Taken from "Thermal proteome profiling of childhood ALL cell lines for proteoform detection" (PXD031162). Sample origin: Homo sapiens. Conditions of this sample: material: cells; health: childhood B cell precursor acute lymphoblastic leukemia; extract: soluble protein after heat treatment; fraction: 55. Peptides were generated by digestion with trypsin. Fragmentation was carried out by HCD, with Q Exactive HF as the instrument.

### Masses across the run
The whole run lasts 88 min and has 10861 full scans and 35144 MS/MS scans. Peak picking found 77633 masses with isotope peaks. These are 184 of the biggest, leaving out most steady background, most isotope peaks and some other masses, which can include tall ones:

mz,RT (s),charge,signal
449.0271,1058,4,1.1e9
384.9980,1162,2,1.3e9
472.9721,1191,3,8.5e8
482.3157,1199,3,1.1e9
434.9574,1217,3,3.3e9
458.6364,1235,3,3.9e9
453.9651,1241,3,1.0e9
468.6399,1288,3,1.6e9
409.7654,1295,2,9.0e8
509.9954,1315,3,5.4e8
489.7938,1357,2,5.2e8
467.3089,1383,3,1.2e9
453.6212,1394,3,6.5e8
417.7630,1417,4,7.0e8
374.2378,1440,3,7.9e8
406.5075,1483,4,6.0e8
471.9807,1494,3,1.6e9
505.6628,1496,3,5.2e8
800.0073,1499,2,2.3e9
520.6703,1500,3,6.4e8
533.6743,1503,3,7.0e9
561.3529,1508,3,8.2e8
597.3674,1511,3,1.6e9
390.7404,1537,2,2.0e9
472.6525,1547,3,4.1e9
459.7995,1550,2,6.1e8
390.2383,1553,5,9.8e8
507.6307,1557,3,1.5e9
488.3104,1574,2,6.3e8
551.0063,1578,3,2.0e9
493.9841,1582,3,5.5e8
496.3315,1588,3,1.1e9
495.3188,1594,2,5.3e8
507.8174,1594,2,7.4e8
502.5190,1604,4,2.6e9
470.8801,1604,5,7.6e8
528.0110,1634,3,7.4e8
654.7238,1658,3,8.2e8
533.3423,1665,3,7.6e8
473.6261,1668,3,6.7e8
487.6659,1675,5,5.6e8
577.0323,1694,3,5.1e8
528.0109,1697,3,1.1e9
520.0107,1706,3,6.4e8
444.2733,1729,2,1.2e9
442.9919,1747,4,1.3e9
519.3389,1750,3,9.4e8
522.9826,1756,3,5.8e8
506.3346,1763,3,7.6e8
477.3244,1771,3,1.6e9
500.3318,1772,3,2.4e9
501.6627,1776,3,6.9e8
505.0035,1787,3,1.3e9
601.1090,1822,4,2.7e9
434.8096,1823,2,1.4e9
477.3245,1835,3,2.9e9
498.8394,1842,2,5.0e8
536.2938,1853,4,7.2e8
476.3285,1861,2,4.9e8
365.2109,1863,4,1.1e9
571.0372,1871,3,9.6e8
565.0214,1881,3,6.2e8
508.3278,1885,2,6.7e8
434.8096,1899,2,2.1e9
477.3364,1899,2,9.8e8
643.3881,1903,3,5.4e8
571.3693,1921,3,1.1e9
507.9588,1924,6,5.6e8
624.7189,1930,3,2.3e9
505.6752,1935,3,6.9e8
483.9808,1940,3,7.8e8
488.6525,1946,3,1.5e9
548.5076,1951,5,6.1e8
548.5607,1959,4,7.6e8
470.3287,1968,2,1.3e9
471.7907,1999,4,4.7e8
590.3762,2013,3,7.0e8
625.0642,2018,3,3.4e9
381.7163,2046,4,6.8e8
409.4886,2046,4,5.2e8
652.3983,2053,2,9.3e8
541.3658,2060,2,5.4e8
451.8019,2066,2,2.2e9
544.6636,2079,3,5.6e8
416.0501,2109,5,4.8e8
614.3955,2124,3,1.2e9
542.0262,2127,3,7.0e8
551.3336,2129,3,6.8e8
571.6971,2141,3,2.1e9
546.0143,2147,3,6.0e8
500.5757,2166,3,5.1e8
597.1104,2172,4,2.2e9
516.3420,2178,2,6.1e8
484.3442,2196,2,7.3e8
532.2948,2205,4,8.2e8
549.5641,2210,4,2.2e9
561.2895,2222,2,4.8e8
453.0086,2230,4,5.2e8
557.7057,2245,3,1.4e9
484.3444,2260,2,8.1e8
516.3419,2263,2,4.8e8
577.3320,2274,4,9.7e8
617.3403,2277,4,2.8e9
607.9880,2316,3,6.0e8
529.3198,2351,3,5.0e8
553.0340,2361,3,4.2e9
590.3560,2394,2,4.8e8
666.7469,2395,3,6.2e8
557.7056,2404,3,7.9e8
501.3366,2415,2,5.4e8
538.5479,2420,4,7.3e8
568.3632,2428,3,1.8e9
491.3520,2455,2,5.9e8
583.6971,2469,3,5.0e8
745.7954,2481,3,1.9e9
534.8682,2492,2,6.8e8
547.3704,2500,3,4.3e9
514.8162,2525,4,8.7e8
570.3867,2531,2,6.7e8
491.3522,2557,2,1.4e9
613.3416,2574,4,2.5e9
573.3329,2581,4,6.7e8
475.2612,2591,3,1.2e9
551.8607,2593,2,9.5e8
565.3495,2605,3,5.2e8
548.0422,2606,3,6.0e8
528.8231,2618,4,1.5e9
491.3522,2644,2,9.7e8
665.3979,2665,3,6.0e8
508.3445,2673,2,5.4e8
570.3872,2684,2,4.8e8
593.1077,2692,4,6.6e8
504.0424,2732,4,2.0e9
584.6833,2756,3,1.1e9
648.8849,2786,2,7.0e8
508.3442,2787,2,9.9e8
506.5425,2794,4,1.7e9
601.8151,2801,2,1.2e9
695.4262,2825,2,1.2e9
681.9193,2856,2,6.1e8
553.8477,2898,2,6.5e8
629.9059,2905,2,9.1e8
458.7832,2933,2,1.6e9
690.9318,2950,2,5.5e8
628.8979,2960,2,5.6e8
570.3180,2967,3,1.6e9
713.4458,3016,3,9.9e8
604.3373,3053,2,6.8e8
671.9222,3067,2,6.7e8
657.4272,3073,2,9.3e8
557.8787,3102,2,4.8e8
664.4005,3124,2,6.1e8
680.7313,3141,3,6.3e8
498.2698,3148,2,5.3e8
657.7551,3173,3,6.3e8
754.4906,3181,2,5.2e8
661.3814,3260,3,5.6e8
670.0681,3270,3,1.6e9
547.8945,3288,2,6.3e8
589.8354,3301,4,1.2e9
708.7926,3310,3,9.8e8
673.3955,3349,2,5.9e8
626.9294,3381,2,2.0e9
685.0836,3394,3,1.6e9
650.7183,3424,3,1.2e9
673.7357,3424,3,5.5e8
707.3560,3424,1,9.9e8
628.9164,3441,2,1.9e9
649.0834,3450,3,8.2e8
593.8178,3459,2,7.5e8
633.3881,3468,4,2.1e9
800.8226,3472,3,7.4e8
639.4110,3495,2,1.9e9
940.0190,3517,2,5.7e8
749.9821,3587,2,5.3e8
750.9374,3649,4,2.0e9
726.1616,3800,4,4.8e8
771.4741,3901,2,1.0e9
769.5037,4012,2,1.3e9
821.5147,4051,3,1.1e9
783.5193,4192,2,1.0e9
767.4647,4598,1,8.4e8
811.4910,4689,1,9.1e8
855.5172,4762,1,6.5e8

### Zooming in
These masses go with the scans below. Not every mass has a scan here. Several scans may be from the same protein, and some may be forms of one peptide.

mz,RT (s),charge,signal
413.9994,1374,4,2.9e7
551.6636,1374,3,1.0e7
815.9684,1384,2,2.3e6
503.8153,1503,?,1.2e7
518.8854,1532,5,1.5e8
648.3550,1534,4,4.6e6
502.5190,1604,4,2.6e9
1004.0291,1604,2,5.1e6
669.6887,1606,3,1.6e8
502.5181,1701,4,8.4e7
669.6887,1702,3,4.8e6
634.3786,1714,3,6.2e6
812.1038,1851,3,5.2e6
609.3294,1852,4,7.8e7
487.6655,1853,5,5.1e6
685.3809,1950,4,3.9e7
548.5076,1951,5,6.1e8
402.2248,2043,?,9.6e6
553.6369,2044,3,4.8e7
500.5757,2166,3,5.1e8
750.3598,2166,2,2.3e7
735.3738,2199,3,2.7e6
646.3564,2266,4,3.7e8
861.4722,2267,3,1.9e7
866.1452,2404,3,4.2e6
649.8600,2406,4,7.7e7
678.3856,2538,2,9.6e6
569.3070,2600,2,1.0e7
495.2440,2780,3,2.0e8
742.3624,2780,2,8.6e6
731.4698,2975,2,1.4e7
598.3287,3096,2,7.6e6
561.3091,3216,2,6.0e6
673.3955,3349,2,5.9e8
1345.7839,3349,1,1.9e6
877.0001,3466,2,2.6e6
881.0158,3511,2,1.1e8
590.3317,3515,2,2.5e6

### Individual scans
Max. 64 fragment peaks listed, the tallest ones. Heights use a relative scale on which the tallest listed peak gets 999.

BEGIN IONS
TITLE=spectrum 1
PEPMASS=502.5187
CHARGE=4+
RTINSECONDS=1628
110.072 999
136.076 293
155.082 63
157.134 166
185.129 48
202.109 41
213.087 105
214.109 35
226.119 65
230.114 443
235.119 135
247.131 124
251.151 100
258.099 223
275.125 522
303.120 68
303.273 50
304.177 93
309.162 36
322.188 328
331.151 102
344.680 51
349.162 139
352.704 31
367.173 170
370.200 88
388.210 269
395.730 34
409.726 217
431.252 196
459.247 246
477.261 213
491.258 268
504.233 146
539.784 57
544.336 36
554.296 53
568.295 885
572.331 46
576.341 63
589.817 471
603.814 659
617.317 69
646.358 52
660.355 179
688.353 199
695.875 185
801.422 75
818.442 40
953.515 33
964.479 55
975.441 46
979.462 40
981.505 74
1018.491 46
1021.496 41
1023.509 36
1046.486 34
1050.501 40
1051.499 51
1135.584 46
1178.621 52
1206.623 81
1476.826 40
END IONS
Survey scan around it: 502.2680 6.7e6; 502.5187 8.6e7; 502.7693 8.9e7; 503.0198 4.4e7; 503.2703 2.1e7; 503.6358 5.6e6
Proposed peptide: [TMTpro]-RDQNYPGAIAIHHPN
Confidence: 0.99
From: Protease 1 (P15636, Achromobacter lyticus), a common contaminant
Fragment annotation: 230.114 is y2, 367.173 is y3, 504.233 is y4, 617.317 is y5, 309.162 is y5^2+, 688.353 is y6, 344.680 is y6^2+, 576.341 is b2, 352.704 is b3^2+, 818.442 is b4, 409.726 is b4^2+, 981.505 is b5, 491.258 is b5^2+, 539.784 is b6^2+, 1135.584 is b7, 568.295 is b7^2+, 1206.623 is b8, 603.814 is b8^2+, 660.355 is b9^2+, 695.875 is b10^2+, 213.087 is y2-NH3, 349.162 is y3-H2O, 964.479 is b5-NH3, 953.515 is a5, 1178.621 is a8, 155.082 is int. PG, 157.134 is int. AI-CO, 185.129 is int. AI, 226.119 is int. PGA, 235.119 is int. HP, 247.131 is int. HH-CO, 251.151 is int. IH, 275.125 is int. HH, 322.188 is int. AIH, 388.210 is int. IHH, 459.247 is int. AIHH, 110.072 is immonium H, 136.076 is immonium Y

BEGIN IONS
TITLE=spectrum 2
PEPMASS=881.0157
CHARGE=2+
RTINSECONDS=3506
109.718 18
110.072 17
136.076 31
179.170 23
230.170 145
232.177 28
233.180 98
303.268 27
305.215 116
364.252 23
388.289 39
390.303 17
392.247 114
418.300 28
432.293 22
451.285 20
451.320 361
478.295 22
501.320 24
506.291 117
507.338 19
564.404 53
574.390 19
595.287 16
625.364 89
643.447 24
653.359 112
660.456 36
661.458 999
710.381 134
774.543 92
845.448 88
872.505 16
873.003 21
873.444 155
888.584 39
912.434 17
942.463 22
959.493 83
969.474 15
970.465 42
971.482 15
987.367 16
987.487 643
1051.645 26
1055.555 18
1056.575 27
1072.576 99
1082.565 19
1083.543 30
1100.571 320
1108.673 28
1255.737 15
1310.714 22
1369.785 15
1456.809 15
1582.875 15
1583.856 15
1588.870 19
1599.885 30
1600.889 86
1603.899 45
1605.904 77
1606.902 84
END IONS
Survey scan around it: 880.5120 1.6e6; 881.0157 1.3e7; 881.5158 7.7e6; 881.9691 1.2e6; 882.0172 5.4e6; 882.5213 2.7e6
Proposed peptide: [TMTpro]-SNFGYNIPLK[TMTpro]
Confidence: 0.99
From: Proteasome subunit alpha type-3 (PSMA3, P25788)
Fragment annotation: 451.320 is y1, 564.404 is y2, 661.458 is y3, 774.543 is y4, 888.584 is y5, 1051.645 is y6, 1108.673 is y7, 1255.737 is y8, 1369.785 is y9, 392.247 is b1, 506.291 is b2, 653.359 is b3, 710.381 is b4, 873.444 is b5, 987.487 is b6, 1100.571 is b7, 1310.714 is b9, 643.447 is y3-H2O, 969.474 is b6-H2O, 970.465 is b6-NH3, 1082.565 is b7-H2O, 1083.543 is b7-NH3, 364.252 is a1, 478.295 is a2, 625.364 is a3, 845.448 is a5, 959.493 is a6, 1072.576 is a7, 872.505 is parent-NH3^2+, 136.076 is immonium Y, 305.215 is cleaved tag, 873.003 is parent-NH3^2+ isotope

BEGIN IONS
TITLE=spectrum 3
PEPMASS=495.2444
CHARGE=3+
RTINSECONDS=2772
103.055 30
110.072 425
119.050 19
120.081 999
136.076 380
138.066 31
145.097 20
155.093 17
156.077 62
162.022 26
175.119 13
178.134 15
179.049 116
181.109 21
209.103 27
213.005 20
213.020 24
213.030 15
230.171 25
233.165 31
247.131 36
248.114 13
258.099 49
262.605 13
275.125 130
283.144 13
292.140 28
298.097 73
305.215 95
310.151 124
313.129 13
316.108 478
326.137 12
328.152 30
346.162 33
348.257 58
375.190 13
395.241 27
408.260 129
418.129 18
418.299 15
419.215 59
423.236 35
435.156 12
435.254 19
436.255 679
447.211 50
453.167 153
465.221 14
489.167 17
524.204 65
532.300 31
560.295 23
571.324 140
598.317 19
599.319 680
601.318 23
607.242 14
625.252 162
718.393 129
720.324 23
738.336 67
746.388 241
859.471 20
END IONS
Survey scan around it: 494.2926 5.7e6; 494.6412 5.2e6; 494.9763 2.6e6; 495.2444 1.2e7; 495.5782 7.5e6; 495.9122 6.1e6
Proposed peptide: [TMTpro]-MYFLTAHHC[Carbamidomethyl]
Confidence: 0.99
From: Protease 1 (P15636, Achromobacter lyticus), a common contaminant
Fragment annotation: 179.049 is y1, 316.108 is y2, 453.167 is y3, 524.204 is y4, 262.605 is y4^2+, 625.252 is y5, 313.129 is y5^2+, 738.336 is y6, 436.255 is b1, 599.319 is b2, 746.388 is b3, 859.471 is b4, 298.097 is y2-H2O, 435.156 is y3-H2O, 607.242 is y5-H2O, 720.324 is y6-H2O, 408.260 is a1, 571.324 is a2, 718.393 is a3, 181.109 is int. AH-CO, 209.103 is int. AH, 247.131 is int. HH-CO, 275.125 is int. HH, 292.140 is int. TAH-H2O, 310.151 is int. TAH, 346.162 is int. AHH, 423.236 is int. LTAH, 447.211 is int. TAHH, 110.072 is immonium H, 120.081 is immonium F, 136.076 is immonium Y, 305.215 is cleaved tag

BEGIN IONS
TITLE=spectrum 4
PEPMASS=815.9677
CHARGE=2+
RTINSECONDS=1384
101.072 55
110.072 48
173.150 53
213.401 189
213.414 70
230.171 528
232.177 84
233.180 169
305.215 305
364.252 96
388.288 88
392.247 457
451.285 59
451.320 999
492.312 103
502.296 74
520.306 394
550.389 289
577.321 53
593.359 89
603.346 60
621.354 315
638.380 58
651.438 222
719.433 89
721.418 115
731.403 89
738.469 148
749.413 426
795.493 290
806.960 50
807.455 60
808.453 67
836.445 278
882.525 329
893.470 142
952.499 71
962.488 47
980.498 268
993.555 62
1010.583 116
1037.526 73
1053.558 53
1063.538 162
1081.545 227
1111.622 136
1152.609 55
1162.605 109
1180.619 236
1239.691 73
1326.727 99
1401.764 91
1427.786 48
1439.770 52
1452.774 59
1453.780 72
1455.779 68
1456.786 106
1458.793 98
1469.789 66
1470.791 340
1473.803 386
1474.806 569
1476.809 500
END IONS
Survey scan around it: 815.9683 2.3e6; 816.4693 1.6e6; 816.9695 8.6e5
Proposed peptide: [TMTpro]-SQTQSGSTVK[TMTpro]
Confidence: 0.99
From: Protease 1 (P15636, Achromobacter lyticus), a common contaminant
Fragment annotation: 451.320 is y1, 550.389 is y2, 651.438 is y3, 738.469 is y4, 795.493 is y5, 882.525 is y6, 1010.583 is y7, 1111.622 is y8, 1239.691 is y9, 392.247 is b1, 520.306 is b2, 621.354 is b3, 749.413 is b4, 836.445 is b5, 893.470 is b6, 980.498 is b7, 1081.545 is b8, 1180.619 is b9, 993.555 is y7-NH3, 502.296 is b2-H2O, 603.346 is b3-H2O, 731.403 is b4-H2O, 962.488 is b7-H2O, 1063.538 is b8-H2O, 1162.605 is b9-H2O, 364.252 is a1, 492.312 is a2, 593.359 is a3, 721.418 is a4, 808.453 is a5, 952.499 is a7, 1053.558 is a8, 806.960 is parent-H2O^2+, 807.455 is parent-NH3^2+, 101.072 is immonium Q, 305.215 is cleaved tag

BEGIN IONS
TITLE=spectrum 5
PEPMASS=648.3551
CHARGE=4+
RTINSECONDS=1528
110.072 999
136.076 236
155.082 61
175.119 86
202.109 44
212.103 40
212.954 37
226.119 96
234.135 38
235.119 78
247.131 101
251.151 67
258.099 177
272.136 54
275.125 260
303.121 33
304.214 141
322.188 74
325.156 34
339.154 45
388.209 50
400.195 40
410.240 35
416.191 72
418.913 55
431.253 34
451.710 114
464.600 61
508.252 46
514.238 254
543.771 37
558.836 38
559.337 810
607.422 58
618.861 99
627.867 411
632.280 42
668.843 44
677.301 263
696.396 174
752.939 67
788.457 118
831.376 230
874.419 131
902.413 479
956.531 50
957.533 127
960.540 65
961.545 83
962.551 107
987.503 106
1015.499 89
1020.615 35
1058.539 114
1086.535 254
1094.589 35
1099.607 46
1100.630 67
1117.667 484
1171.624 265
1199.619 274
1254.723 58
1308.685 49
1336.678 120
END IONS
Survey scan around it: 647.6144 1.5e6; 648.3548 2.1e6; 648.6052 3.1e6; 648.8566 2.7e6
Proposed peptide: RDQNYPGAIAIHHPNVAEK[TMTpro]R
Confidence: 0.99
From: Protease 1 (P15636, Achromobacter lyticus), a common contaminant
Fragment annotation: 175.119 is y1, 607.422 is y2, 304.214 is y2^2+, 1020.615 is y6, 1117.667 is y7, 559.337 is y7^2+, 1254.723 is y8, 627.867 is y8^2+, 418.913 is y8^3+, 696.396 is y9^2+, 464.600 is y9^3+, 752.939 is y10^2+, 788.457 is y11^2+, 272.136 is b2, 400.195 is b3, 514.238 is b4, 677.301 is b5, 339.154 is b5^2+, 831.376 is b7, 416.191 is b7^2+, 902.413 is b8, 451.710 is b8^2+, 1015.499 is b9, 508.252 is b9^2+, 1086.535 is b10, 543.771 is b10^2+, 1199.619 is b11, 1336.678 is b12, 668.843 is b12^2+, 1100.630 is y7-NH3, 618.861 is y8-H2O^2+, 874.419 is a8, 987.503 is a9, 1058.539 is a10, 1171.624 is a11, 1308.685 is a12, 155.082 is int. PG, 212.103 is int. PN, 226.119 is int. PGA, 235.119 is int. HP, 247.131 is int. HH-CO, 251.151 is int. IH, 275.125 is int. HH, 322.188 is int. AIH, 388.209 is int. IHH, 410.240 is int. PGAIA, 110.072 is immonium H, 136.076 is immonium Y

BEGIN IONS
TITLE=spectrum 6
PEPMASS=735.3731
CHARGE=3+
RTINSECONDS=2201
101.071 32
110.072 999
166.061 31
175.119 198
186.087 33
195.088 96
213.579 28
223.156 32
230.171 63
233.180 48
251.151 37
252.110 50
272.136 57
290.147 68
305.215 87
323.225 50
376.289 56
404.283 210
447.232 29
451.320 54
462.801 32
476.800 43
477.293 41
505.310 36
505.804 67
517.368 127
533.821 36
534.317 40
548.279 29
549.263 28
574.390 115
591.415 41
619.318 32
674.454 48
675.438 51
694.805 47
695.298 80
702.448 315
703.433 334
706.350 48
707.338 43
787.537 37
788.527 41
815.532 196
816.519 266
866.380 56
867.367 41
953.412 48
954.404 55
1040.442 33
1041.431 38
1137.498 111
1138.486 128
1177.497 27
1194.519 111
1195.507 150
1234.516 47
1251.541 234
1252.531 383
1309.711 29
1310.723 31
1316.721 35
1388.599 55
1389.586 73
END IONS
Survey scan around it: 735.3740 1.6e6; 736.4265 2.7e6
Proposed peptide: [TMTpro]-VLGQ[Deamidated]LHGGPSSC[Carbamidomethyl]SATGTNR
Confidence: 0.75
Runners-up: [TMTpro]-VLGQLHGGPSSC[Carbamidomethyl]SATGTNR at M+1 (0.15)
The extra dalton could be deamidation or an isotope peak.
From: Protease 1 (P15636, Achromobacter lyticus), a common contaminant
Fragment annotation (top candidate): 175.119 is y1, 447.232 is y4, 548.279 is y5, 619.318 is y6, 706.350 is y7, 866.380 is y8, 953.412 is y9, 1040.442 is y10, 1137.498 is y11, 1194.519 is y12, 1251.541 is y13, 1388.599 is y14, 694.805 is y14^2+, 404.283 is b1, 517.368 is b2, 574.390 is b3, 703.433 is b4, 816.519 is b5, 477.293 is b6^2+, 505.804 is b7^2+, 534.317 is b8^2+, 272.136 is y2-NH3, 1177.497 is y12-NH3, 1234.516 is y13-NH3, 376.289 is a1, 675.438 is a4, 788.527 is a5, 195.088 is int. HG, 223.156 is int. LH-CO, 251.151 is int. LH, 252.110 is int. HGG, 110.072 is immonium H, 305.215 is cleaved tag

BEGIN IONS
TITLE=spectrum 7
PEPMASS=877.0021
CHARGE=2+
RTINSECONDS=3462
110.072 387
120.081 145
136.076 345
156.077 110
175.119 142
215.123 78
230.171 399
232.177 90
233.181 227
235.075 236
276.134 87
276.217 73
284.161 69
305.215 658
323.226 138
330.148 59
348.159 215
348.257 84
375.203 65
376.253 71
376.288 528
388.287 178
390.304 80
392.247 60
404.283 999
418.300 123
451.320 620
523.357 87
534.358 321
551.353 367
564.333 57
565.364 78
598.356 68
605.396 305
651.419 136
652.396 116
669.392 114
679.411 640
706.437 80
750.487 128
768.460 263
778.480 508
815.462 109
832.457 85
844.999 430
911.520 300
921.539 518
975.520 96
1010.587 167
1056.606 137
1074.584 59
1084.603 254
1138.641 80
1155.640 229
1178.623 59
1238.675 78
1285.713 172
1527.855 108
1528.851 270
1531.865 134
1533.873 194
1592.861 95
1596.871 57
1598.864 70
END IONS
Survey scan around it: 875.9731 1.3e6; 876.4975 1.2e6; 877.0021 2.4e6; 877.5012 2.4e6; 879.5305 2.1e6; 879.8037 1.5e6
Proposed peptide: [TMTpro]-VFQVE[Methyl]YAM[Oxidation]K[TMTpro]
Confidence: 0.90
From: Proteasome subunit alpha type-3 (PSMA3, P25788)
Fragment annotation: 451.320 is y1, 598.356 is y2, 669.392 is y3, 832.457 is y4, 975.520 is y5, 1074.584 is y6, 404.283 is b1, 551.353 is b2, 679.411 is b3, 778.480 is b4, 921.539 is b5, 1084.603 is b6, 1155.640 is b7, 534.358 is y2-CH4SO, 605.396 is y3-CH4SO, 768.460 is y4-CH4SO, 911.520 is y5-CH4SO, 1010.587 is y6-CH4SO, 1138.641 is y7-CH4SO, 1285.713 is y8-CH4SO, 1238.675 is b8-CH4SO, 376.288 is a1, 523.357 is a2, 651.419 is a3, 750.487 is a4, 1056.606 is a6, 844.999 is parent-CH4SO^2+, 276.134 is int. FQ, 375.203 is int. FQV, 120.081 is immonium F, 136.076 is immonium Y, 305.215 is cleaved tag

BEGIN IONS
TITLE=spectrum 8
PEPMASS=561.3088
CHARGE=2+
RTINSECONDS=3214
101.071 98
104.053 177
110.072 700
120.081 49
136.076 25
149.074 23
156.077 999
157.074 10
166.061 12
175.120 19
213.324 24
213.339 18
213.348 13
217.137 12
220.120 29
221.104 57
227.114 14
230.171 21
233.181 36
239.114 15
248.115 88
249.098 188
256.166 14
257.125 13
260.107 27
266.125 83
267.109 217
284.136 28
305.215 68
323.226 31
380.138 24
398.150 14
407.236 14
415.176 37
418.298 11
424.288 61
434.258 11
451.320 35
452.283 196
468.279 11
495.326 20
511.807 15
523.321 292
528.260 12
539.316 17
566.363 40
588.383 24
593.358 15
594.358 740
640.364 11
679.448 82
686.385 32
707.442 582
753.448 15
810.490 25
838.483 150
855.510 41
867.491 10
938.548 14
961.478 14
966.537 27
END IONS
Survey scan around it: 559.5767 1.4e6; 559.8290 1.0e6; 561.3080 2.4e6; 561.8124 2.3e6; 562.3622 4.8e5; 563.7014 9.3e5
Proposed peptide: [TMTpro]-FAALMQH
Confidence: 0.99
From: Lariat debranching enzyme (DBR1, Q9UK59)
Fragment annotation: 156.077 is y1, 284.136 is y2, 415.176 is y3, 528.260 is y4, 452.283 is b1, 523.321 is b2, 594.358 is b3, 707.442 is b4, 838.483 is b5, 966.537 is b6, 266.125 is y2-H2O, 267.109 is y2-NH3, 398.150 is y3-NH3, 424.288 is a1, 495.326 is a2, 566.363 is a3, 679.448 is a4, 810.490 is a5, 938.548 is a6, 256.166 is int. AAL, 260.107 is int. MQ, 101.071 is immonium Q, 104.053 is immonium M, 110.072 is immonium H, 120.081 is immonium F, 305.215 is cleaved tag

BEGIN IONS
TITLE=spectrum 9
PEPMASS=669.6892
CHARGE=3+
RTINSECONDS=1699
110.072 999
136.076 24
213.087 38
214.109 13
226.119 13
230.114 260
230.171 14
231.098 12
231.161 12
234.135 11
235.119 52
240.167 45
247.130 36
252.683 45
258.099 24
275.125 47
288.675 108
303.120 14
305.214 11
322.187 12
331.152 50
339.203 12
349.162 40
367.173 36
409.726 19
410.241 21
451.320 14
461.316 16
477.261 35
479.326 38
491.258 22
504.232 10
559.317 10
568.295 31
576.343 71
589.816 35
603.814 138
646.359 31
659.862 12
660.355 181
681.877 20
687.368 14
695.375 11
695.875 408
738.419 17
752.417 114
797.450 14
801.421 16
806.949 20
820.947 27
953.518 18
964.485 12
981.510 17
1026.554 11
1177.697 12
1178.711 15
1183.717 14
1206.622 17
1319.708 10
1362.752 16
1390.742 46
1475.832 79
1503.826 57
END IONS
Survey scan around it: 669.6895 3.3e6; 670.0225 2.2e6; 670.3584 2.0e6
Same neutral mass as scan 1, in a different charge state. Recurring here: scan 1's b7^2+, b8, b8^2+, b9^2+, b10^2+, y2, y3 and y4.
Proposed peptide: [TMTpro]-RDQNYPGAIAIHHPN
Confidence: 0.99
From: Protease 1 (P15636, Achromobacter lyticus), a common contaminant
Fragment annotation: 230.114 is y2, 367.173 is y3, 504.232 is y4, 1026.554 is y10, 461.316 is b1, 231.161 is b1^2+, 576.343 is b2, 288.675 is b2^2+, 409.726 is b4^2+, 981.510 is b5, 491.258 is b5^2+, 568.295 is b7^2+, 1206.622 is b8, 603.814 is b8^2+, 1319.708 is b9, 660.355 is b9^2+, 1390.742 is b10, 695.875 is b10^2+, 1503.826 is b11, 752.417 is b11^2+, 820.947 is b12^2+, 213.087 is y2-NH3, 349.162 is y3-H2O, 559.317 is b2-NH3, 964.485 is b5-NH3, 953.518 is a5, 1362.752 is a10, 1475.832 is a11, 226.119 is int. PGA, 235.119 is int. HP, 247.130 is int. HH-CO, 275.125 is int. HH, 322.187 is int. AIH, 339.203 is int. PGAI, 410.241 is int. PGAIA, 110.072 is immonium H, 136.076 is immonium Y, 305.214 is cleaved tag

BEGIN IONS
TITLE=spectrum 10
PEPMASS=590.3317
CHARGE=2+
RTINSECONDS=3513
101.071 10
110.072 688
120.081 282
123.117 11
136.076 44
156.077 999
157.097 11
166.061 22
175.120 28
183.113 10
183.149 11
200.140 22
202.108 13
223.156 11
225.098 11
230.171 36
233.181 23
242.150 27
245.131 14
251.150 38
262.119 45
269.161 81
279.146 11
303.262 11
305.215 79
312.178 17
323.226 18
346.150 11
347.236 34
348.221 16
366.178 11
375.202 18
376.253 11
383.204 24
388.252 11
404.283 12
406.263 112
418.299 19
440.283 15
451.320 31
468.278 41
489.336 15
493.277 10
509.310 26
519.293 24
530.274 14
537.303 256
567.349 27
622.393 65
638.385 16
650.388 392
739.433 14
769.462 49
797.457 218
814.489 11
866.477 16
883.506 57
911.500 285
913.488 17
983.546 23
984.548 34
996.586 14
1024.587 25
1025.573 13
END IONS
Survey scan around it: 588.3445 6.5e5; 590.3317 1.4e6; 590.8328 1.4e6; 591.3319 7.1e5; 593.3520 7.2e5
Proposed peptide: [TMTpro]-TMLFNIH
Confidence: 0.99
From: Glycerol kinase 2 (GK2, Q14410) (or a close relative)
Fragment annotation: 156.077 is y1, 269.161 is y2, 383.204 is y3, 530.274 is y4, 406.263 is b1, 537.303 is b2, 650.388 is b3, 797.457 is b4, 911.500 is b5, 1024.587 is b6, 251.150 is y2-H2O, 366.178 is y3-NH3, 519.293 is b2-H2O, 509.310 is a2, 622.393 is a3, 769.462 is a4, 883.506 is a5, 996.586 is a6, 245.131 is int. ML, 262.119 is int. FN, 375.202 is int. LFN, 110.072 is immonium H, 120.081 is immonium F, 305.215 is cleaved tag

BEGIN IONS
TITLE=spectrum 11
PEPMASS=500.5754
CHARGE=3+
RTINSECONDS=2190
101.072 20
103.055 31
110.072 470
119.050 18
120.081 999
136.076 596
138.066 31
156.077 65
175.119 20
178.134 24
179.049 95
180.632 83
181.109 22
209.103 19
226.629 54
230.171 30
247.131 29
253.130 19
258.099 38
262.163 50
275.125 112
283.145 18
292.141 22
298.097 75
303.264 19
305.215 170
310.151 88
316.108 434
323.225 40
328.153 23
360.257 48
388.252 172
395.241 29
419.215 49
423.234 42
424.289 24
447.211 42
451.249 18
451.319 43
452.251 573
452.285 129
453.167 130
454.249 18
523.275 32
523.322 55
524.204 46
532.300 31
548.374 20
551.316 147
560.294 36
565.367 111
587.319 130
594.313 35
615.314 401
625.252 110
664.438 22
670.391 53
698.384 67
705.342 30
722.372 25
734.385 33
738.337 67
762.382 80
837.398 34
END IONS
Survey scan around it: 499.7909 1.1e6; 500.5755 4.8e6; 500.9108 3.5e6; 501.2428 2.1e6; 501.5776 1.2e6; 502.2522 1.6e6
Compared with scan 3, the neutral mass is about 15.99 Da heavier. Recurring here: that scan's y1, y2, y3, y4, y5 and y6. Moved by the same mass: scan 3's b1 to 452.251, b2 to 615.314, b3 to 762.382.
Proposed peptide: [TMTpro]-M[Oxidation]YFLTAHHC[Carbamidomethyl]
Confidence: 0.99
From: Protease 1 (P15636, Achromobacter lyticus), a common contaminant
Fragment annotation: 179.049 is y1, 316.108 is y2, 453.167 is y3, 524.204 is y4, 625.252 is y5, 738.337 is y6, 452.251 is b1, 615.314 is b2, 762.382 is b3, 298.097 is y2-H2O, 551.316 is b2-CH4SO, 698.384 is b3-CH4SO, 587.319 is a2, 734.385 is a3, 181.109 is int. AH-CO, 209.103 is int. AH, 247.131 is int. HH-CO, 275.125 is int. HH, 292.141 is int. TAH-H2O, 310.151 is int. TAH, 423.234 is int. LTAH, 447.211 is int. TAHH, 110.072 is immonium H, 120.081 is immonium F, 136.076 is immonium Y, 305.215 is cleaved tag

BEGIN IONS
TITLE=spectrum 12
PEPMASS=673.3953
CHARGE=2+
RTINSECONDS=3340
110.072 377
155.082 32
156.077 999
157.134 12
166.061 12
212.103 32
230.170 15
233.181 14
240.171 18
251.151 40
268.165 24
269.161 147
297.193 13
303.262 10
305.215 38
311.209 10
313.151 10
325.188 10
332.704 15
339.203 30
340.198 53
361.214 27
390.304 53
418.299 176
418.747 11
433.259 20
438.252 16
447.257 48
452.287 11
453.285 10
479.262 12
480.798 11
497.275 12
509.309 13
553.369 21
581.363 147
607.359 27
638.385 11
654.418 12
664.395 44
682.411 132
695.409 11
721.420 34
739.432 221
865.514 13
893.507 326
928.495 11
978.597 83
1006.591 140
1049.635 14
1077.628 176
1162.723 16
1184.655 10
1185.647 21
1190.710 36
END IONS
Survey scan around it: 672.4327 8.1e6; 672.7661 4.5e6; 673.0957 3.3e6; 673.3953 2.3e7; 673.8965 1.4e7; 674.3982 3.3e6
Proposed peptide: [TMTpro]-LYTGPGLAIH
Confidence: 0.99
From: BUB3-interacting and GLEBS motif-containing protein ZNF207 (ZNF207, O43670)
Fragment annotation: 156.077 is y1, 269.161 is y2, 340.198 is y3, 453.285 is y4, 607.359 is y6, 928.495 is y9, 418.299 is b1, 581.363 is b2, 682.411 is b3, 739.432 is b4, 893.507 is b6, 1006.591 is b7, 1077.628 is b8, 1190.710 is b9, 251.151 is y2-H2O, 721.420 is b4-H2O, 390.304 is a1, 553.369 is a2, 654.418 is a3, 865.514 is a6, 978.597 is a7, 1049.635 is a8, 1162.723 is a9, 664.395 is parent-H2O^2+, 155.082 is int. GP, 212.103 is int. GPG, 268.165 is int. PGL, 313.151 is int. TGPG, 325.188 is int. GPGL, 339.203 is int. PGLA, 452.287 is int. PGLAI, 110.072 is immonium H, 305.215 is cleaved tag

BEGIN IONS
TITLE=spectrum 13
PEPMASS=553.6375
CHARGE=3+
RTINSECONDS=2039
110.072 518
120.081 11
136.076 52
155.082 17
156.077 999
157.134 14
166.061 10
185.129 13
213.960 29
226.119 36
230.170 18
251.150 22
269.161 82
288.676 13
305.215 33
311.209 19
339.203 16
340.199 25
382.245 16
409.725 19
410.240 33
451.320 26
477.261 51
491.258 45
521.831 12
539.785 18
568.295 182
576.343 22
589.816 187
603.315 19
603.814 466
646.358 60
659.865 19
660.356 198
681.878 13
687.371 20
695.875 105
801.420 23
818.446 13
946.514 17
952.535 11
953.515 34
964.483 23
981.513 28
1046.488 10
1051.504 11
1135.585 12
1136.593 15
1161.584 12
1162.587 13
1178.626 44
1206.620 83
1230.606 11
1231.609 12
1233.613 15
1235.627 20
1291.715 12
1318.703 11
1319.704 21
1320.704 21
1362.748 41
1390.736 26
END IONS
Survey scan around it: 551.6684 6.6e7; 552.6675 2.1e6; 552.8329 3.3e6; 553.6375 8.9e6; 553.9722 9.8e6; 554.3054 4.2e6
Compared with scan 1, the neutral mass is about 348.16 Da lighter. Shared peaks include that scan's b5^2+, b6^2+, b7, b7^2+, b8, b8^2+, b9^2+ and b10^2+. Moved by the same mass: that scan's y4 to 156.077 (y1 here), y5 to 269.161 (y2 here), y6 to 340.199 (y3 here).
Proposed peptide: [TMTpro]-RDQNYPGAIAIH
Confidence: 0.99
From: Protease 1 (P15636, Achromobacter lyticus), a common contaminant
Fragment annotation: 156.077 is y1, 269.161 is y2, 340.199 is y3, 576.343 is b2, 288.676 is b2^2+, 818.446 is b4, 409.725 is b4^2+, 981.513 is b5, 491.258 is b5^2+, 539.785 is b6^2+, 1135.585 is b7, 568.295 is b7^2+, 1206.620 is b8, 603.814 is b8^2+, 1319.704 is b9, 660.356 is b9^2+, 1390.736 is b10, 695.875 is b10^2+, 251.150 is y2-H2O, 687.371 is b3-NH3, 801.420 is b4-NH3, 964.483 is b5-NH3, 953.515 is a5, 1178.626 is a8, 1291.715 is a9, 1362.748 is a10, 155.082 is int. PG, 157.134 is int. AI-CO, 185.129 is int. AI, 226.119 is int. PGA, 339.203 is int. PGAI, 410.240 is int. PGAIA, 110.072 is immonium H, 136.076 is immonium Y, 305.215 is cleaved tag, 1136.593 is b7 isotope, 1320.704 is b9 isotope

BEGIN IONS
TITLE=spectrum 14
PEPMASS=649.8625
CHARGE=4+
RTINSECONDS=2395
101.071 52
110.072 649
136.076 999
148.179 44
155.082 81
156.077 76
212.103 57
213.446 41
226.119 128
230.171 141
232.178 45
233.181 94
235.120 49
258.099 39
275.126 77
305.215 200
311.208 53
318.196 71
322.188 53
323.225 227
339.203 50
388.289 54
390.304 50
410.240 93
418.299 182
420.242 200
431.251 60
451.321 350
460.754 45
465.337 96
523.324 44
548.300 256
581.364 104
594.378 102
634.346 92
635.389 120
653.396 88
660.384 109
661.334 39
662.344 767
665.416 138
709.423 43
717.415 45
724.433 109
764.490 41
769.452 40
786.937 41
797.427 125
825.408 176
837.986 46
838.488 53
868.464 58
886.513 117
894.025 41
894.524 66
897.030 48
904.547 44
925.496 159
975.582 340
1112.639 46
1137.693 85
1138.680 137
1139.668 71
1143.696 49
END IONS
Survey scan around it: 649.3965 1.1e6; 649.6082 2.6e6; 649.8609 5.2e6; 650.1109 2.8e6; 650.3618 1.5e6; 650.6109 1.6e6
Proposed peptide: [TMTpro]-DQNYPGAIAIHHPNVAE[Methyl]K[TMTpro]
Confidence: 0.90
From: Protease 1 (P15636, Achromobacter lyticus), a common contaminant
Fragment annotation: 451.321 is y1, 594.378 is y2, 665.416 is y3, 764.490 is y4, 975.582 is y6, 1112.639 is y7, 717.415 is y10^2+, 837.986 is y13^2+, 886.513 is y14^2+, 420.242 is b1, 548.300 is b2, 662.344 is b3, 825.408 is b4, 431.251 is y5-NH3^2+, 634.346 is a3, 155.082 is int. PG, 212.103 is int. PN, 226.119 is int. PGA, 235.120 is int. HP, 275.126 is int. HH, 322.188 is int. AIH, 339.203 is int. PGAI, 410.240 is int. PGAIA, 523.324 is int. PGAIAI, 101.071 is immonium Q, 110.072 is immonium H, 136.076 is immonium Y, 305.215 is cleaved tag, 838.488 is y13^2+ isotope

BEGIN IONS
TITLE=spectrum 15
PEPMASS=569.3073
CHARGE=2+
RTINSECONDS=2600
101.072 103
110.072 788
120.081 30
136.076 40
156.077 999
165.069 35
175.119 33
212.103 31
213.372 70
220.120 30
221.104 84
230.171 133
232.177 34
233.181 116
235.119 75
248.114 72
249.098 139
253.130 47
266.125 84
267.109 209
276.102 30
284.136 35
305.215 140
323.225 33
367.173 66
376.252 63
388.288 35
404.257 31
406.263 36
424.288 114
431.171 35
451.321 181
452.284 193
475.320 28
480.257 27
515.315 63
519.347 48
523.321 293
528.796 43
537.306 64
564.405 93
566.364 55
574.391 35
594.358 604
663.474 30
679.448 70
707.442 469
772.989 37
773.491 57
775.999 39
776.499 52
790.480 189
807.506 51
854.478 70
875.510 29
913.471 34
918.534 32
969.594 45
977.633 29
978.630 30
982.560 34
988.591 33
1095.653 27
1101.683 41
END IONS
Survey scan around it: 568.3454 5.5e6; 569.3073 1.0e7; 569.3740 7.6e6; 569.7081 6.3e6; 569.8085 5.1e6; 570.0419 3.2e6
Compared with scan 8, the neutral mass is about 16.00 Da heavier. Recurring here: that scan's b1, b2, b3, b4, y1 and y2. Moved by the same mass: scan 8's b5 to 854.478, y3 to 431.171.
Proposed peptide: [TMTpro]-FAALM[Oxidation]QH
Confidence: 0.99
From: Lariat debranching enzyme (DBR1, Q9UK59)
Fragment annotation: 156.077 is y1, 284.136 is y2, 431.171 is y3, 452.284 is b1, 523.321 is b2, 594.358 is b3, 707.442 is b4, 854.478 is b5, 266.125 is y2-H2O, 267.109 is y2-NH3, 367.173 is y3-CH4SO, 480.257 is y4-CH4SO, 790.480 is b5-CH4SO, 918.534 is b6-CH4SO, 424.288 is a1, 566.364 is a3, 679.448 is a4, 537.306 is parent-CH4SO^2+, 276.102 is int. M[Oxidation]Q, 101.072 is immonium Q, 110.072 is immonium H, 120.081 is immonium F, 305.215 is cleaved tag

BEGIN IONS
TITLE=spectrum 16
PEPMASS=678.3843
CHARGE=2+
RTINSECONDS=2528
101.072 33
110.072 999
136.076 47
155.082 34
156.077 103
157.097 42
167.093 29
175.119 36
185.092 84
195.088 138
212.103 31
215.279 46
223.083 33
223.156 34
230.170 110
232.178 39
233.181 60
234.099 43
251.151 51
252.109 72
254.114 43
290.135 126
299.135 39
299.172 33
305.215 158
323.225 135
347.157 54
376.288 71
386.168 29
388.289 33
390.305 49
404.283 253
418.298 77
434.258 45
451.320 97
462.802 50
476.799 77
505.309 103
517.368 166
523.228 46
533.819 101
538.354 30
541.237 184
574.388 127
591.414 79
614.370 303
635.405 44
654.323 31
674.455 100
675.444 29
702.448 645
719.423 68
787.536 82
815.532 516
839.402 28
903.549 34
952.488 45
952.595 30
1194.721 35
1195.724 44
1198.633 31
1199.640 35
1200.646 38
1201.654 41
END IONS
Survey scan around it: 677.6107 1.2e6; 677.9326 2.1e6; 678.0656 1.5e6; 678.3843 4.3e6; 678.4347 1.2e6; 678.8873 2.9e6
Proposed peptide: [TMTpro]-VLGQLHGGPSS
Confidence: 0.99
From: Protease 1 (P15636, Achromobacter lyticus), a common contaminant
Fragment annotation: 290.135 is y3, 347.157 is y4, 541.237 is y6, 654.323 is y7, 839.402 is y9, 952.488 is y10, 404.283 is b1, 517.368 is b2, 574.388 is b3, 702.448 is b4, 815.532 is b5, 952.595 is b6, 476.799 is b6^2+, 505.309 is b7^2+, 533.819 is b8^2+, 386.168 is y5-H2O, 523.228 is y6-H2O, 376.288 is a1, 674.455 is a4, 787.536 is a5, 155.082 is int. GP, 157.097 is int. PS-CO, 167.093 is int. HG-CO, 185.092 is int. PS, 195.088 is int. HG, 212.103 is int. GGP, 223.156 is int. LH-CO, 251.151 is int. LH, 252.109 is int. HGG, 299.135 is int. GGPS, 299.172 is int. LGQ, 101.072 is immonium Q, 110.072 is immonium H, 305.215 is cleaved tag

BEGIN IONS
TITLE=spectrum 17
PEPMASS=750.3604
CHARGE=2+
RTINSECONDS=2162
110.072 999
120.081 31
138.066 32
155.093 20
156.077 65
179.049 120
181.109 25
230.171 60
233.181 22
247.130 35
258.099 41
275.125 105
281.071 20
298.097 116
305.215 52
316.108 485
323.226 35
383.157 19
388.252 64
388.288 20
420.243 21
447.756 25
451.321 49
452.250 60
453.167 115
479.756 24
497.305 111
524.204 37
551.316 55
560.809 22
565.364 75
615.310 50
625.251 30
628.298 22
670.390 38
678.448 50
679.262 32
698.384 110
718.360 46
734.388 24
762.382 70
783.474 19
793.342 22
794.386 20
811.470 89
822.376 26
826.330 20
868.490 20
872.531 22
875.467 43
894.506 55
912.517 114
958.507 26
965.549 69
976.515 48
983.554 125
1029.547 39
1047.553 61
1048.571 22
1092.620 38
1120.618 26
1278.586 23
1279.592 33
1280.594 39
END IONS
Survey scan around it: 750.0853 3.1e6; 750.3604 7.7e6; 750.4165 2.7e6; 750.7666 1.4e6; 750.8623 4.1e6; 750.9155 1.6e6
The same neutral mass as scan 11, in a different charge state and at about the same time. The peaks in common include scan 11's b1, b2, b3, y1, y2, y3, y4 and y5.
Proposed peptide: [TMTpro]-M[Oxidation]YFLTAHHC[Carbamidomethyl]
Confidence: 0.99
From: Protease 1 (P15636, Achromobacter lyticus), a common contaminant
Fragment annotation: 179.049 is y1, 316.108 is y2, 453.167 is y3, 524.204 is y4, 625.251 is y5, 452.250 is b1, 615.310 is b2, 762.382 is b3, 875.467 is b4, 976.515 is b5, 1047.553 is b6, 298.097 is y2-H2O, 551.316 is b2-CH4SO, 698.384 is b3-CH4SO, 811.470 is b4-CH4SO, 912.517 is b5-CH4SO, 958.507 is b5-H2O, 983.554 is b6-CH4SO, 1029.547 is b6-H2O, 1120.618 is b7-CH4SO, 734.388 is a3, 718.360 is parent-CH4SO^2+, 247.130 is int. HH-CO, 275.125 is int. HH, 110.072 is immonium H, 120.081 is immonium F, 305.215 is cleaved tag

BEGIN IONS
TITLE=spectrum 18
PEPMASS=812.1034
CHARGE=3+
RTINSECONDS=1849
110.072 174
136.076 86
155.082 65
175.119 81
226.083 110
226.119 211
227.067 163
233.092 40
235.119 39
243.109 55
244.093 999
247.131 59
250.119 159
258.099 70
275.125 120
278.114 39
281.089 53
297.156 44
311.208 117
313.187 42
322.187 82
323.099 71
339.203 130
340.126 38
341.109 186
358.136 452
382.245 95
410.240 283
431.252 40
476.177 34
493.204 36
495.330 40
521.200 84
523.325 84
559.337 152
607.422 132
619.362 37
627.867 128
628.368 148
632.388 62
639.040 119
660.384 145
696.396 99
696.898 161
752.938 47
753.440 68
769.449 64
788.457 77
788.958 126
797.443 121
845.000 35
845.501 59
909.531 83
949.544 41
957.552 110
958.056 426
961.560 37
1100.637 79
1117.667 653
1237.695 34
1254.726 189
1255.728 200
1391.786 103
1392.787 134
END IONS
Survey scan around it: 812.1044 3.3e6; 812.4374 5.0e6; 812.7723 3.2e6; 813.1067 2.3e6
Compared with scan 5, the neutral mass is about 156.10 Da lighter. Shared peaks include that scan's y2, y7, y7^2+, y8, y8^2+, y9^2+, y10^2+ and y11^2+. Shifted by that mass: scan 5's b3 to 244.093 (b2 here), b4 to 358.136 (b3 here), b5 to 521.200 (b4 here).
Proposed peptide: DQNYPGAIAIHHPNVAEK[TMTpro]R
Confidence: 0.99
From: Protease 1 (P15636, Achromobacter lyticus), a common contaminant
Fragment annotation: 175.119 is y1, 607.422 is y2, 1117.667 is y7, 559.337 is y7^2+, 1254.726 is y8, 627.867 is y8^2+, 1391.786 is y9, 696.396 is y9^2+, 752.938 is y10^2+, 788.457 is y11^2+, 845.000 is y12^2+, 957.552 is y15^2+, 244.093 is b2, 358.136 is b3, 521.200 is b4, 1100.637 is y7-NH3, 1237.695 is y8-NH3, 226.083 is b2-H2O, 227.067 is b2-NH3, 340.126 is b3-H2O, 341.109 is b3-NH3, 493.204 is a4, 155.082 is int. PG, 226.119 is int. PGA, 235.119 is int. HP, 243.109 is int. QN, 247.131 is int. HH-CO, 250.119 is int. NY-CO, 275.125 is int. HH, 278.114 is int. NY, 313.187 is int. GAIA, 322.187 is int. AIH, 339.203 is int. PGAI, 410.240 is int. PGAIA, 523.325 is int. PGAIAI, 110.072 is immonium H, 136.076 is immonium Y, 628.368 is y8^2+ isotope, 696.898 is y9^2+ isotope, 753.440 is y10^2+ isotope, 788.958 is y11^2+ isotope, 845.501 is y12^2+ isotope, 1255.728 is y8 isotope, 1392.787 is y9 isotope

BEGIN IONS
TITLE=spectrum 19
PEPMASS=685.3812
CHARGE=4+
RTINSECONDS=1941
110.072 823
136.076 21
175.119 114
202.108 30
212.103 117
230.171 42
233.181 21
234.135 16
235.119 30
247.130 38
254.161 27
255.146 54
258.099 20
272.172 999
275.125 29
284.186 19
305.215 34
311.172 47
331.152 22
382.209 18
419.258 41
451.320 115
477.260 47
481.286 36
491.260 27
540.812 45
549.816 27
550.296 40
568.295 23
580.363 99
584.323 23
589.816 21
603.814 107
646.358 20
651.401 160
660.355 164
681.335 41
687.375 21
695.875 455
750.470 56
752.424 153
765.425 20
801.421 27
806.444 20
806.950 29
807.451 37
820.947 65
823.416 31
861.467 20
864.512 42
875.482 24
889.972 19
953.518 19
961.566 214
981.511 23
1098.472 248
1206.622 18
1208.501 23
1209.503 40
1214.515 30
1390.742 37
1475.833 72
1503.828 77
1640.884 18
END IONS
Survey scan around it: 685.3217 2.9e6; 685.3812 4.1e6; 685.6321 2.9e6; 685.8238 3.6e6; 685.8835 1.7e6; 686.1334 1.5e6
Relative to scan 9, the neutral mass is about 731.45 Da heavier. Recurring here: that scan's b8, b8^2+, b9^2+, b10, b10^2+, b11, b11^2+ and b12^2+. Moved by the same mass: scan 9's y2 to 961.566 (y6 here).
Proposed peptide: [TMTpro]-RDQNYPGAIAIHHPNVAEK[TMTpro]
Confidence: 0.99
From: Protease 1 (P15636, Achromobacter lyticus), a common contaminant
Fragment annotation: 451.320 is y1, 580.363 is y2, 651.401 is y3, 750.470 is y4, 864.512 is y5, 961.566 is y6, 481.286 is y6^2+, 549.816 is y7^2+, 981.511 is b5, 491.260 is b5^2+, 568.295 is b7^2+, 1206.622 is b8, 603.814 is b8^2+, 660.355 is b9^2+, 1390.742 is b10, 695.875 is b10^2+, 1503.828 is b11, 752.424 is b11^2+, 1640.884 is b12, 820.947 is b12^2+, 540.812 is y7-H2O^2+, 687.375 is b3-NH3, 801.421 is b4-NH3, 953.518 is a5, 1475.833 is a11, 212.103 is int. PN, 235.119 is int. HP, 247.130 is int. HH-CO, 275.125 is int. HH, 311.172 is int. PNV, 382.209 is int. PNVA, 110.072 is immonium H, 136.076 is immonium Y, 305.215 is cleaved tag

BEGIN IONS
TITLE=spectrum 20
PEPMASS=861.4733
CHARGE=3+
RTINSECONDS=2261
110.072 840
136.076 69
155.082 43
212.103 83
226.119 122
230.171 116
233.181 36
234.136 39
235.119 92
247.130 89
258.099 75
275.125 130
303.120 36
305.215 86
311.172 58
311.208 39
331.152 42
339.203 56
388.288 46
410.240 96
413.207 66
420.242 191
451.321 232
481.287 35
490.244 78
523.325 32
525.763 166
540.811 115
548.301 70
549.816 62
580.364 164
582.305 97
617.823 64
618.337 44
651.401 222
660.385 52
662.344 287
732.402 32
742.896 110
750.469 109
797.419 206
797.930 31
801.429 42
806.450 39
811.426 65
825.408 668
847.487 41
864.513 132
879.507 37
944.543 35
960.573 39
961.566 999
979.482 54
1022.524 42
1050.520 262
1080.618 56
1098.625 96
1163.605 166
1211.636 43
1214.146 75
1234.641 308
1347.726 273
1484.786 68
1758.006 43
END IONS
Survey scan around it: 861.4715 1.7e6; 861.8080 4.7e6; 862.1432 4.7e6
Compared with scan 14, the neutral mass is about 14.02 Da lighter. Recurring here: that scan's b1, b2, b3, b4 and y1. Shifted by that mass: scan 14's y2 to 580.364, y3 to 651.401, y4 to 750.469, y6 to 961.566, y7 to 1098.625.
Proposed peptide: [TMTpro]-DQNYPGAIAIHHPNVAEK[TMTpro]
Confidence: 0.99
From: Protease 1 (P15636, Achromobacter lyticus), a common contaminant
Fragment annotation: 451.321 is y1, 580.364 is y2, 651.401 is y3, 750.469 is y4, 864.513 is y5, 961.566 is y6, 481.287 is y6^2+, 1098.625 is y7, 549.816 is y7^2+, 1758.006 is y14, 879.507 is y14^2+, 420.242 is b1, 548.301 is b2, 662.344 is b3, 825.408 is b4, 979.482 is b6, 1050.520 is b7, 1163.605 is b8, 1234.641 is b9, 1347.726 is b10, 1484.786 is b11, 742.896 is b11^2+, 811.426 is b12^2+, 847.487 is y5-NH3, 944.543 is y6-NH3, 1080.618 is y7-H2O, 540.811 is y7-H2O^2+, 1022.524 is a7, 155.082 is int. PG, 212.103 is int. PN, 226.119 is int. PGA, 235.119 is int. HP, 247.130 is int. HH-CO, 275.125 is int. HH, 311.172 is int. PNV, 339.203 is int. PGAI, 410.240 is int. PGAIA, 523.325 is int. PGAIAI, 110.072 is immonium H, 136.076 is immonium Y, 305.215 is cleaved tag

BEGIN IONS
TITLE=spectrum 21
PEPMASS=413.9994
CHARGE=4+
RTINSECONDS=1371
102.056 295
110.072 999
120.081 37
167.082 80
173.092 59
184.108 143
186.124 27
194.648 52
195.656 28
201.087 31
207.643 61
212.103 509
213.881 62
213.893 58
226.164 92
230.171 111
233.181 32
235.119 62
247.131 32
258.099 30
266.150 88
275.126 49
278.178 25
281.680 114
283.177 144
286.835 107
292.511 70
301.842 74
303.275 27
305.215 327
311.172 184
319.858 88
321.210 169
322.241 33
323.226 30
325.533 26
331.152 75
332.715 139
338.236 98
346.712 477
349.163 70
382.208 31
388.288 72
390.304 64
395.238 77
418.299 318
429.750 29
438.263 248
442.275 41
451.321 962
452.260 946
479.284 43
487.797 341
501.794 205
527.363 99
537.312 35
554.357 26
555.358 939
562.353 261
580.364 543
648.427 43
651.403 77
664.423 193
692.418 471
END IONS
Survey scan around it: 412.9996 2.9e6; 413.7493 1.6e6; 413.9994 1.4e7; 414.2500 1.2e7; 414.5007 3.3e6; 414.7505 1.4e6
Relative to scan 20, this peptide measures about 929.43 Da lighter. The peaks in common include that scan's y1, y2 and y3. Moved by the same mass, divided by the ion's charge: scan 20's b10 to 418.299 (b1 here), b11 to 555.358 (b2 here), b12^2+ to 346.712 (b3^2+ here).
Proposed peptide: [TMTpro]-IHHPNVAEK[TMTpro]
Confidence: 0.99
From: Protease 1 (P15636, Achromobacter lyticus), a common contaminant
Fragment annotation: 451.321 is y1, 226.164 is y1^2+, 580.364 is y2, 651.403 is y3, 418.299 is b1, 555.358 is b2, 692.418 is b3, 346.712 is b3^2+, 395.238 is b4^2+, 452.260 is b5^2+, 301.842 is b5^3+, 501.794 is b6^2+, 537.312 is b7^2+, 562.353 is y2-H2O, 281.680 is y2-H2O^2+, 390.304 is a1, 527.363 is a2, 664.423 is a3, 173.092 is int. AE-CO, 184.108 is int. PN-CO, 201.087 is int. AE, 212.103 is int. PN, 235.119 is int. HP, 247.131 is int. HH-CO, 275.126 is int. HH, 311.172 is int. PNV, 349.163 is int. HPN, 382.208 is int. PNVA, 102.056 is immonium E, 110.072 is immonium H, 305.215 is cleaved tag

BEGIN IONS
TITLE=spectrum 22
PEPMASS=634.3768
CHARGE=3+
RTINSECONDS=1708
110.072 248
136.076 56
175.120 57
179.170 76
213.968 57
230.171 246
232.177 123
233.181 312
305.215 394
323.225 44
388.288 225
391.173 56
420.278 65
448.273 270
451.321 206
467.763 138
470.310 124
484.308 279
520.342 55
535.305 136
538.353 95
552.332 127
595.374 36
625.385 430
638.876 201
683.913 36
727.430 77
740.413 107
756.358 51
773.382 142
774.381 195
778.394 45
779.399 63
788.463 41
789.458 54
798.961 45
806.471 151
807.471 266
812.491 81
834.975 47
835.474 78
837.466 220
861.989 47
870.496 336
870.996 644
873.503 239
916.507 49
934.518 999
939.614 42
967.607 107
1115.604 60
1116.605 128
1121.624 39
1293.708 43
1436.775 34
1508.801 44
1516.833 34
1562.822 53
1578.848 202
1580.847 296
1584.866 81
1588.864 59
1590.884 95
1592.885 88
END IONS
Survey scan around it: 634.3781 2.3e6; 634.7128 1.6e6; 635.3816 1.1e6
Proposed peptide: [TMTpro]-E[Methyl]SK[TMTpro]PPDSSK[TMTpro]
Confidence: 0.90
From: Serotransferrin (TF, Q29443, Bos taurus), a common contaminant
Fragment annotation: 451.321 is y1, 538.353 is y2, 625.385 is y3, 740.413 is y4, 837.466 is y5, 934.518 is y6, 467.763 is y6^2+, 683.913 is y7^2+, 727.430 is y8^2+, 448.273 is b1, 535.305 is b2, 967.607 is b3, 484.308 is b3^2+, 638.876 is b6^2+, 520.342 is y2-H2O, 916.507 is y6-H2O, 420.278 is a1, 939.614 is a3, 305.215 is cleaved tag

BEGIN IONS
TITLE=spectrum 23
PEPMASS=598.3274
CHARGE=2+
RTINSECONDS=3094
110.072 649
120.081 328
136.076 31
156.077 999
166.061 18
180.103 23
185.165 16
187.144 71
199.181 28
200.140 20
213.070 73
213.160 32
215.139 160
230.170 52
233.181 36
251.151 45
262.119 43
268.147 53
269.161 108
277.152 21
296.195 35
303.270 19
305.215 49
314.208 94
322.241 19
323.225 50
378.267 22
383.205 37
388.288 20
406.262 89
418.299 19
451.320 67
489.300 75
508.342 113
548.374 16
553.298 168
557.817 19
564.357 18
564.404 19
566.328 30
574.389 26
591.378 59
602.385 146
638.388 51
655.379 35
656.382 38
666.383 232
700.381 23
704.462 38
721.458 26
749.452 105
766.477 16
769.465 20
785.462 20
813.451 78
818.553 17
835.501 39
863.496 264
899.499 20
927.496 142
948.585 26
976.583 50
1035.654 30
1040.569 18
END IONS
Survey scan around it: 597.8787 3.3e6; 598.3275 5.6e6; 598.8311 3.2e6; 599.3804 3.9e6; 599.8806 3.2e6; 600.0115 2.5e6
Relative to scan 10, the neutral mass is about 15.99 Da heavier. The peaks in common include scan 10's b1, y1, y2 and y3. Shifted by that mass: that scan's b2 to 553.298, b3 to 666.383, b4 to 813.451, b5 to 927.496, b6 to 1040.569.
Proposed peptide: [TMTpro]-TM[Oxidation]LFNIH
Confidence: 0.99
From: Glycerol kinase 2 (GK2, Q14410) (or a close relative)
Fragment annotation: 156.077 is y1, 269.161 is y2, 383.205 is y3, 406.262 is b1, 553.298 is b2, 666.383 is b3, 813.451 is b4, 927.496 is b5, 1040.569 is b6, 251.151 is y2-H2O, 489.300 is b2-CH4SO, 602.385 is b3-CH4SO, 749.452 is b4-CH4SO, 863.496 is b5-CH4SO, 976.583 is b6-CH4SO, 378.267 is a1, 638.388 is a3, 899.499 is a5, 566.328 is parent-CH4SO^2+, 262.119 is int. FN, 110.072 is immonium H, 120.081 is immonium F, 305.215 is cleaved tag

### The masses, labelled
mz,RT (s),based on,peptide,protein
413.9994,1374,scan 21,[TMTpro]-IHHPNVAEK[TMTpro],"Protease 1 (P15636) of Achromobacter lyticus, a contaminant"
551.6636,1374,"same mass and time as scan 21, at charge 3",[TMTpro]-IHHPNVAEK[TMTpro],"Protease 1 (P15636) of Achromobacter lyticus, a contaminant"
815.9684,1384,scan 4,[TMTpro]-SQTQSGSTVK[TMTpro],"Protease 1 (P15636) of Achromobacter lyticus, a contaminant"
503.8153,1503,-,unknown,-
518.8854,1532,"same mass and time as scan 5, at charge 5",RDQNYPGAIAIHHPNVAEK[TMTpro]R,"Protease 1 (P15636) of Achromobacter lyticus, a contaminant"
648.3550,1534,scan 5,RDQNYPGAIAIHHPNVAEK[TMTpro]R,"Protease 1 (P15636) of Achromobacter lyticus, a contaminant"
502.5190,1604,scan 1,[TMTpro]-RDQNYPGAIAIHHPN,"Protease 1 (P15636) of Achromobacter lyticus, a contaminant"
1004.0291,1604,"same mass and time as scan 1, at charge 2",[TMTpro]-RDQNYPGAIAIHHPN,"Protease 1 (P15636) of Achromobacter lyticus, a contaminant"
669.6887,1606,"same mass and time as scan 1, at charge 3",[TMTpro]-RDQNYPGAIAIHHPN,"Protease 1 (P15636) of Achromobacter lyticus, a contaminant"
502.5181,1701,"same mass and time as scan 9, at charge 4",[TMTpro]-RDQNYPGAIAIHHPN,"Protease 1 (P15636) of Achromobacter lyticus, a contaminant"
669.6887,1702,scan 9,[TMTpro]-RDQNYPGAIAIHHPN,"Protease 1 (P15636) of Achromobacter lyticus, a contaminant"
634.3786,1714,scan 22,[TMTpro]-E[Methyl]SK[TMTpro]PPDSSK[TMTpro],"TF of Bos taurus, a contaminant"
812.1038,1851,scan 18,DQNYPGAIAIHHPNVAEK[TMTpro]R,"Protease 1 (P15636) of Achromobacter lyticus, a contaminant"
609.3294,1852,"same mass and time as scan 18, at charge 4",DQNYPGAIAIHHPNVAEK[TMTpro]R,"Protease 1 (P15636) of Achromobacter lyticus, a contaminant"
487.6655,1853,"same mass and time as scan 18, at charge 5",DQNYPGAIAIHHPNVAEK[TMTpro]R,"Protease 1 (P15636) of Achromobacter lyticus, a contaminant"
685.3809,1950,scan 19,[TMTpro]-RDQNYPGAIAIHHPNVAEK[TMTpro],"Protease 1 (P15636) of Achromobacter lyticus, a contaminant"
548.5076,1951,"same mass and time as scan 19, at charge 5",[TMTpro]-RDQNYPGAIAIHHPNVAEK[TMTpro],"Protease 1 (P15636) of Achromobacter lyticus, a contaminant"
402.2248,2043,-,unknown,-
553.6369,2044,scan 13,[TMTpro]-RDQNYPGAIAIH,"Protease 1 (P15636) of Achromobacter lyticus, a contaminant"
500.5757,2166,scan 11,[TMTpro]-M[Oxidation]YFLTAHHC[Carbamidomethyl],"Protease 1 (P15636) of Achromobacter lyticus, a contaminant"
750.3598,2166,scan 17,[TMTpro]-M[Oxidation]YFLTAHHC[Carbamidomethyl],"Protease 1 (P15636) of Achromobacter lyticus, a contaminant"
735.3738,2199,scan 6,[TMTpro]-VLGQ[Deamidated]LHGGPSSC[Carbamidomethyl]SATGTNR (uncertain),"Protease 1 (P15636) of Achromobacter lyticus, a contaminant"
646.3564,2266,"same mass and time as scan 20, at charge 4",[TMTpro]-DQNYPGAIAIHHPNVAEK[TMTpro],"Protease 1 (P15636) of Achromobacter lyticus, a contaminant"
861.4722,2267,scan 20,[TMTpro]-DQNYPGAIAIHHPNVAEK[TMTpro],"Protease 1 (P15636) of Achromobacter lyticus, a contaminant"
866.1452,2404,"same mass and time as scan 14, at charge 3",[TMTpro]-DQNYPGAIAIHHPNVAE[Methyl]K[TMTpro],"Protease 1 (P15636) of Achromobacter lyticus, a contaminant"
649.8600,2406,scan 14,[TMTpro]-DQNYPGAIAIHHPNVAE[Methyl]K[TMTpro],"Protease 1 (P15636) of Achromobacter lyticus, a contaminant"
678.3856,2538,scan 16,[TMTpro]-VLGQLHGGPSS,"Protease 1 (P15636) of Achromobacter lyticus, a contaminant"
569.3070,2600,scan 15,[TMTpro]-FAALM[Oxidation]QH,DBR1
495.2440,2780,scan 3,[TMTpro]-MYFLTAHHC[Carbamidomethyl],"Protease 1 (P15636) of Achromobacter lyticus, a contaminant"
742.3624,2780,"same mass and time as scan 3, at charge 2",[TMTpro]-MYFLTAHHC[Carbamidomethyl],"Protease 1 (P15636) of Achromobacter lyticus, a contaminant"
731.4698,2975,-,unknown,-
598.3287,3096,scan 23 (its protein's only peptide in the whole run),[TMTpro]-TM[Oxidation]LFNIH,GK2 (or a close relative) (rests on one peptide)
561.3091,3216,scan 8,[TMTpro]-FAALMQH,DBR1
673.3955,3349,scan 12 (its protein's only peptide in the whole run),[TMTpro]-LYTGPGLAIH,ZNF207 (rests on one peptide)
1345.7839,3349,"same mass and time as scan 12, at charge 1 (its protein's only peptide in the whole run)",[TMTpro]-LYTGPGLAIH,ZNF207 (rests on one peptide)
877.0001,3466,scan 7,[TMTpro]-VFQVE[Methyl]YAM[Oxidation]K[TMTpro],PSMA3
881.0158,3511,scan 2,[TMTpro]-SNFGYNIPLK[TMTpro],PSMA3
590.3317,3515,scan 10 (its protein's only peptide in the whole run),[TMTpro]-TMLFNIH,GK2 (or a close relative) (rests on one peptide)

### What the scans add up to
- Scans 1, 3, 4, 5, 6, 9, 11, 13, 14, 16, 17, 18, 19, 20 and 21: 11 peptides of Protease 1 (P15636, Achromobacter lyticus), a common contaminant. These scans cover residues 255-263, 302-311, 342-361 and 410-428 of its 653 residues.
- Scans 2 and 7: 2 peptides of Proteasome subunit alpha type-3 (PSMA3, P25788). These scans cover residues 21-29 and 101-110 of its 255 residues.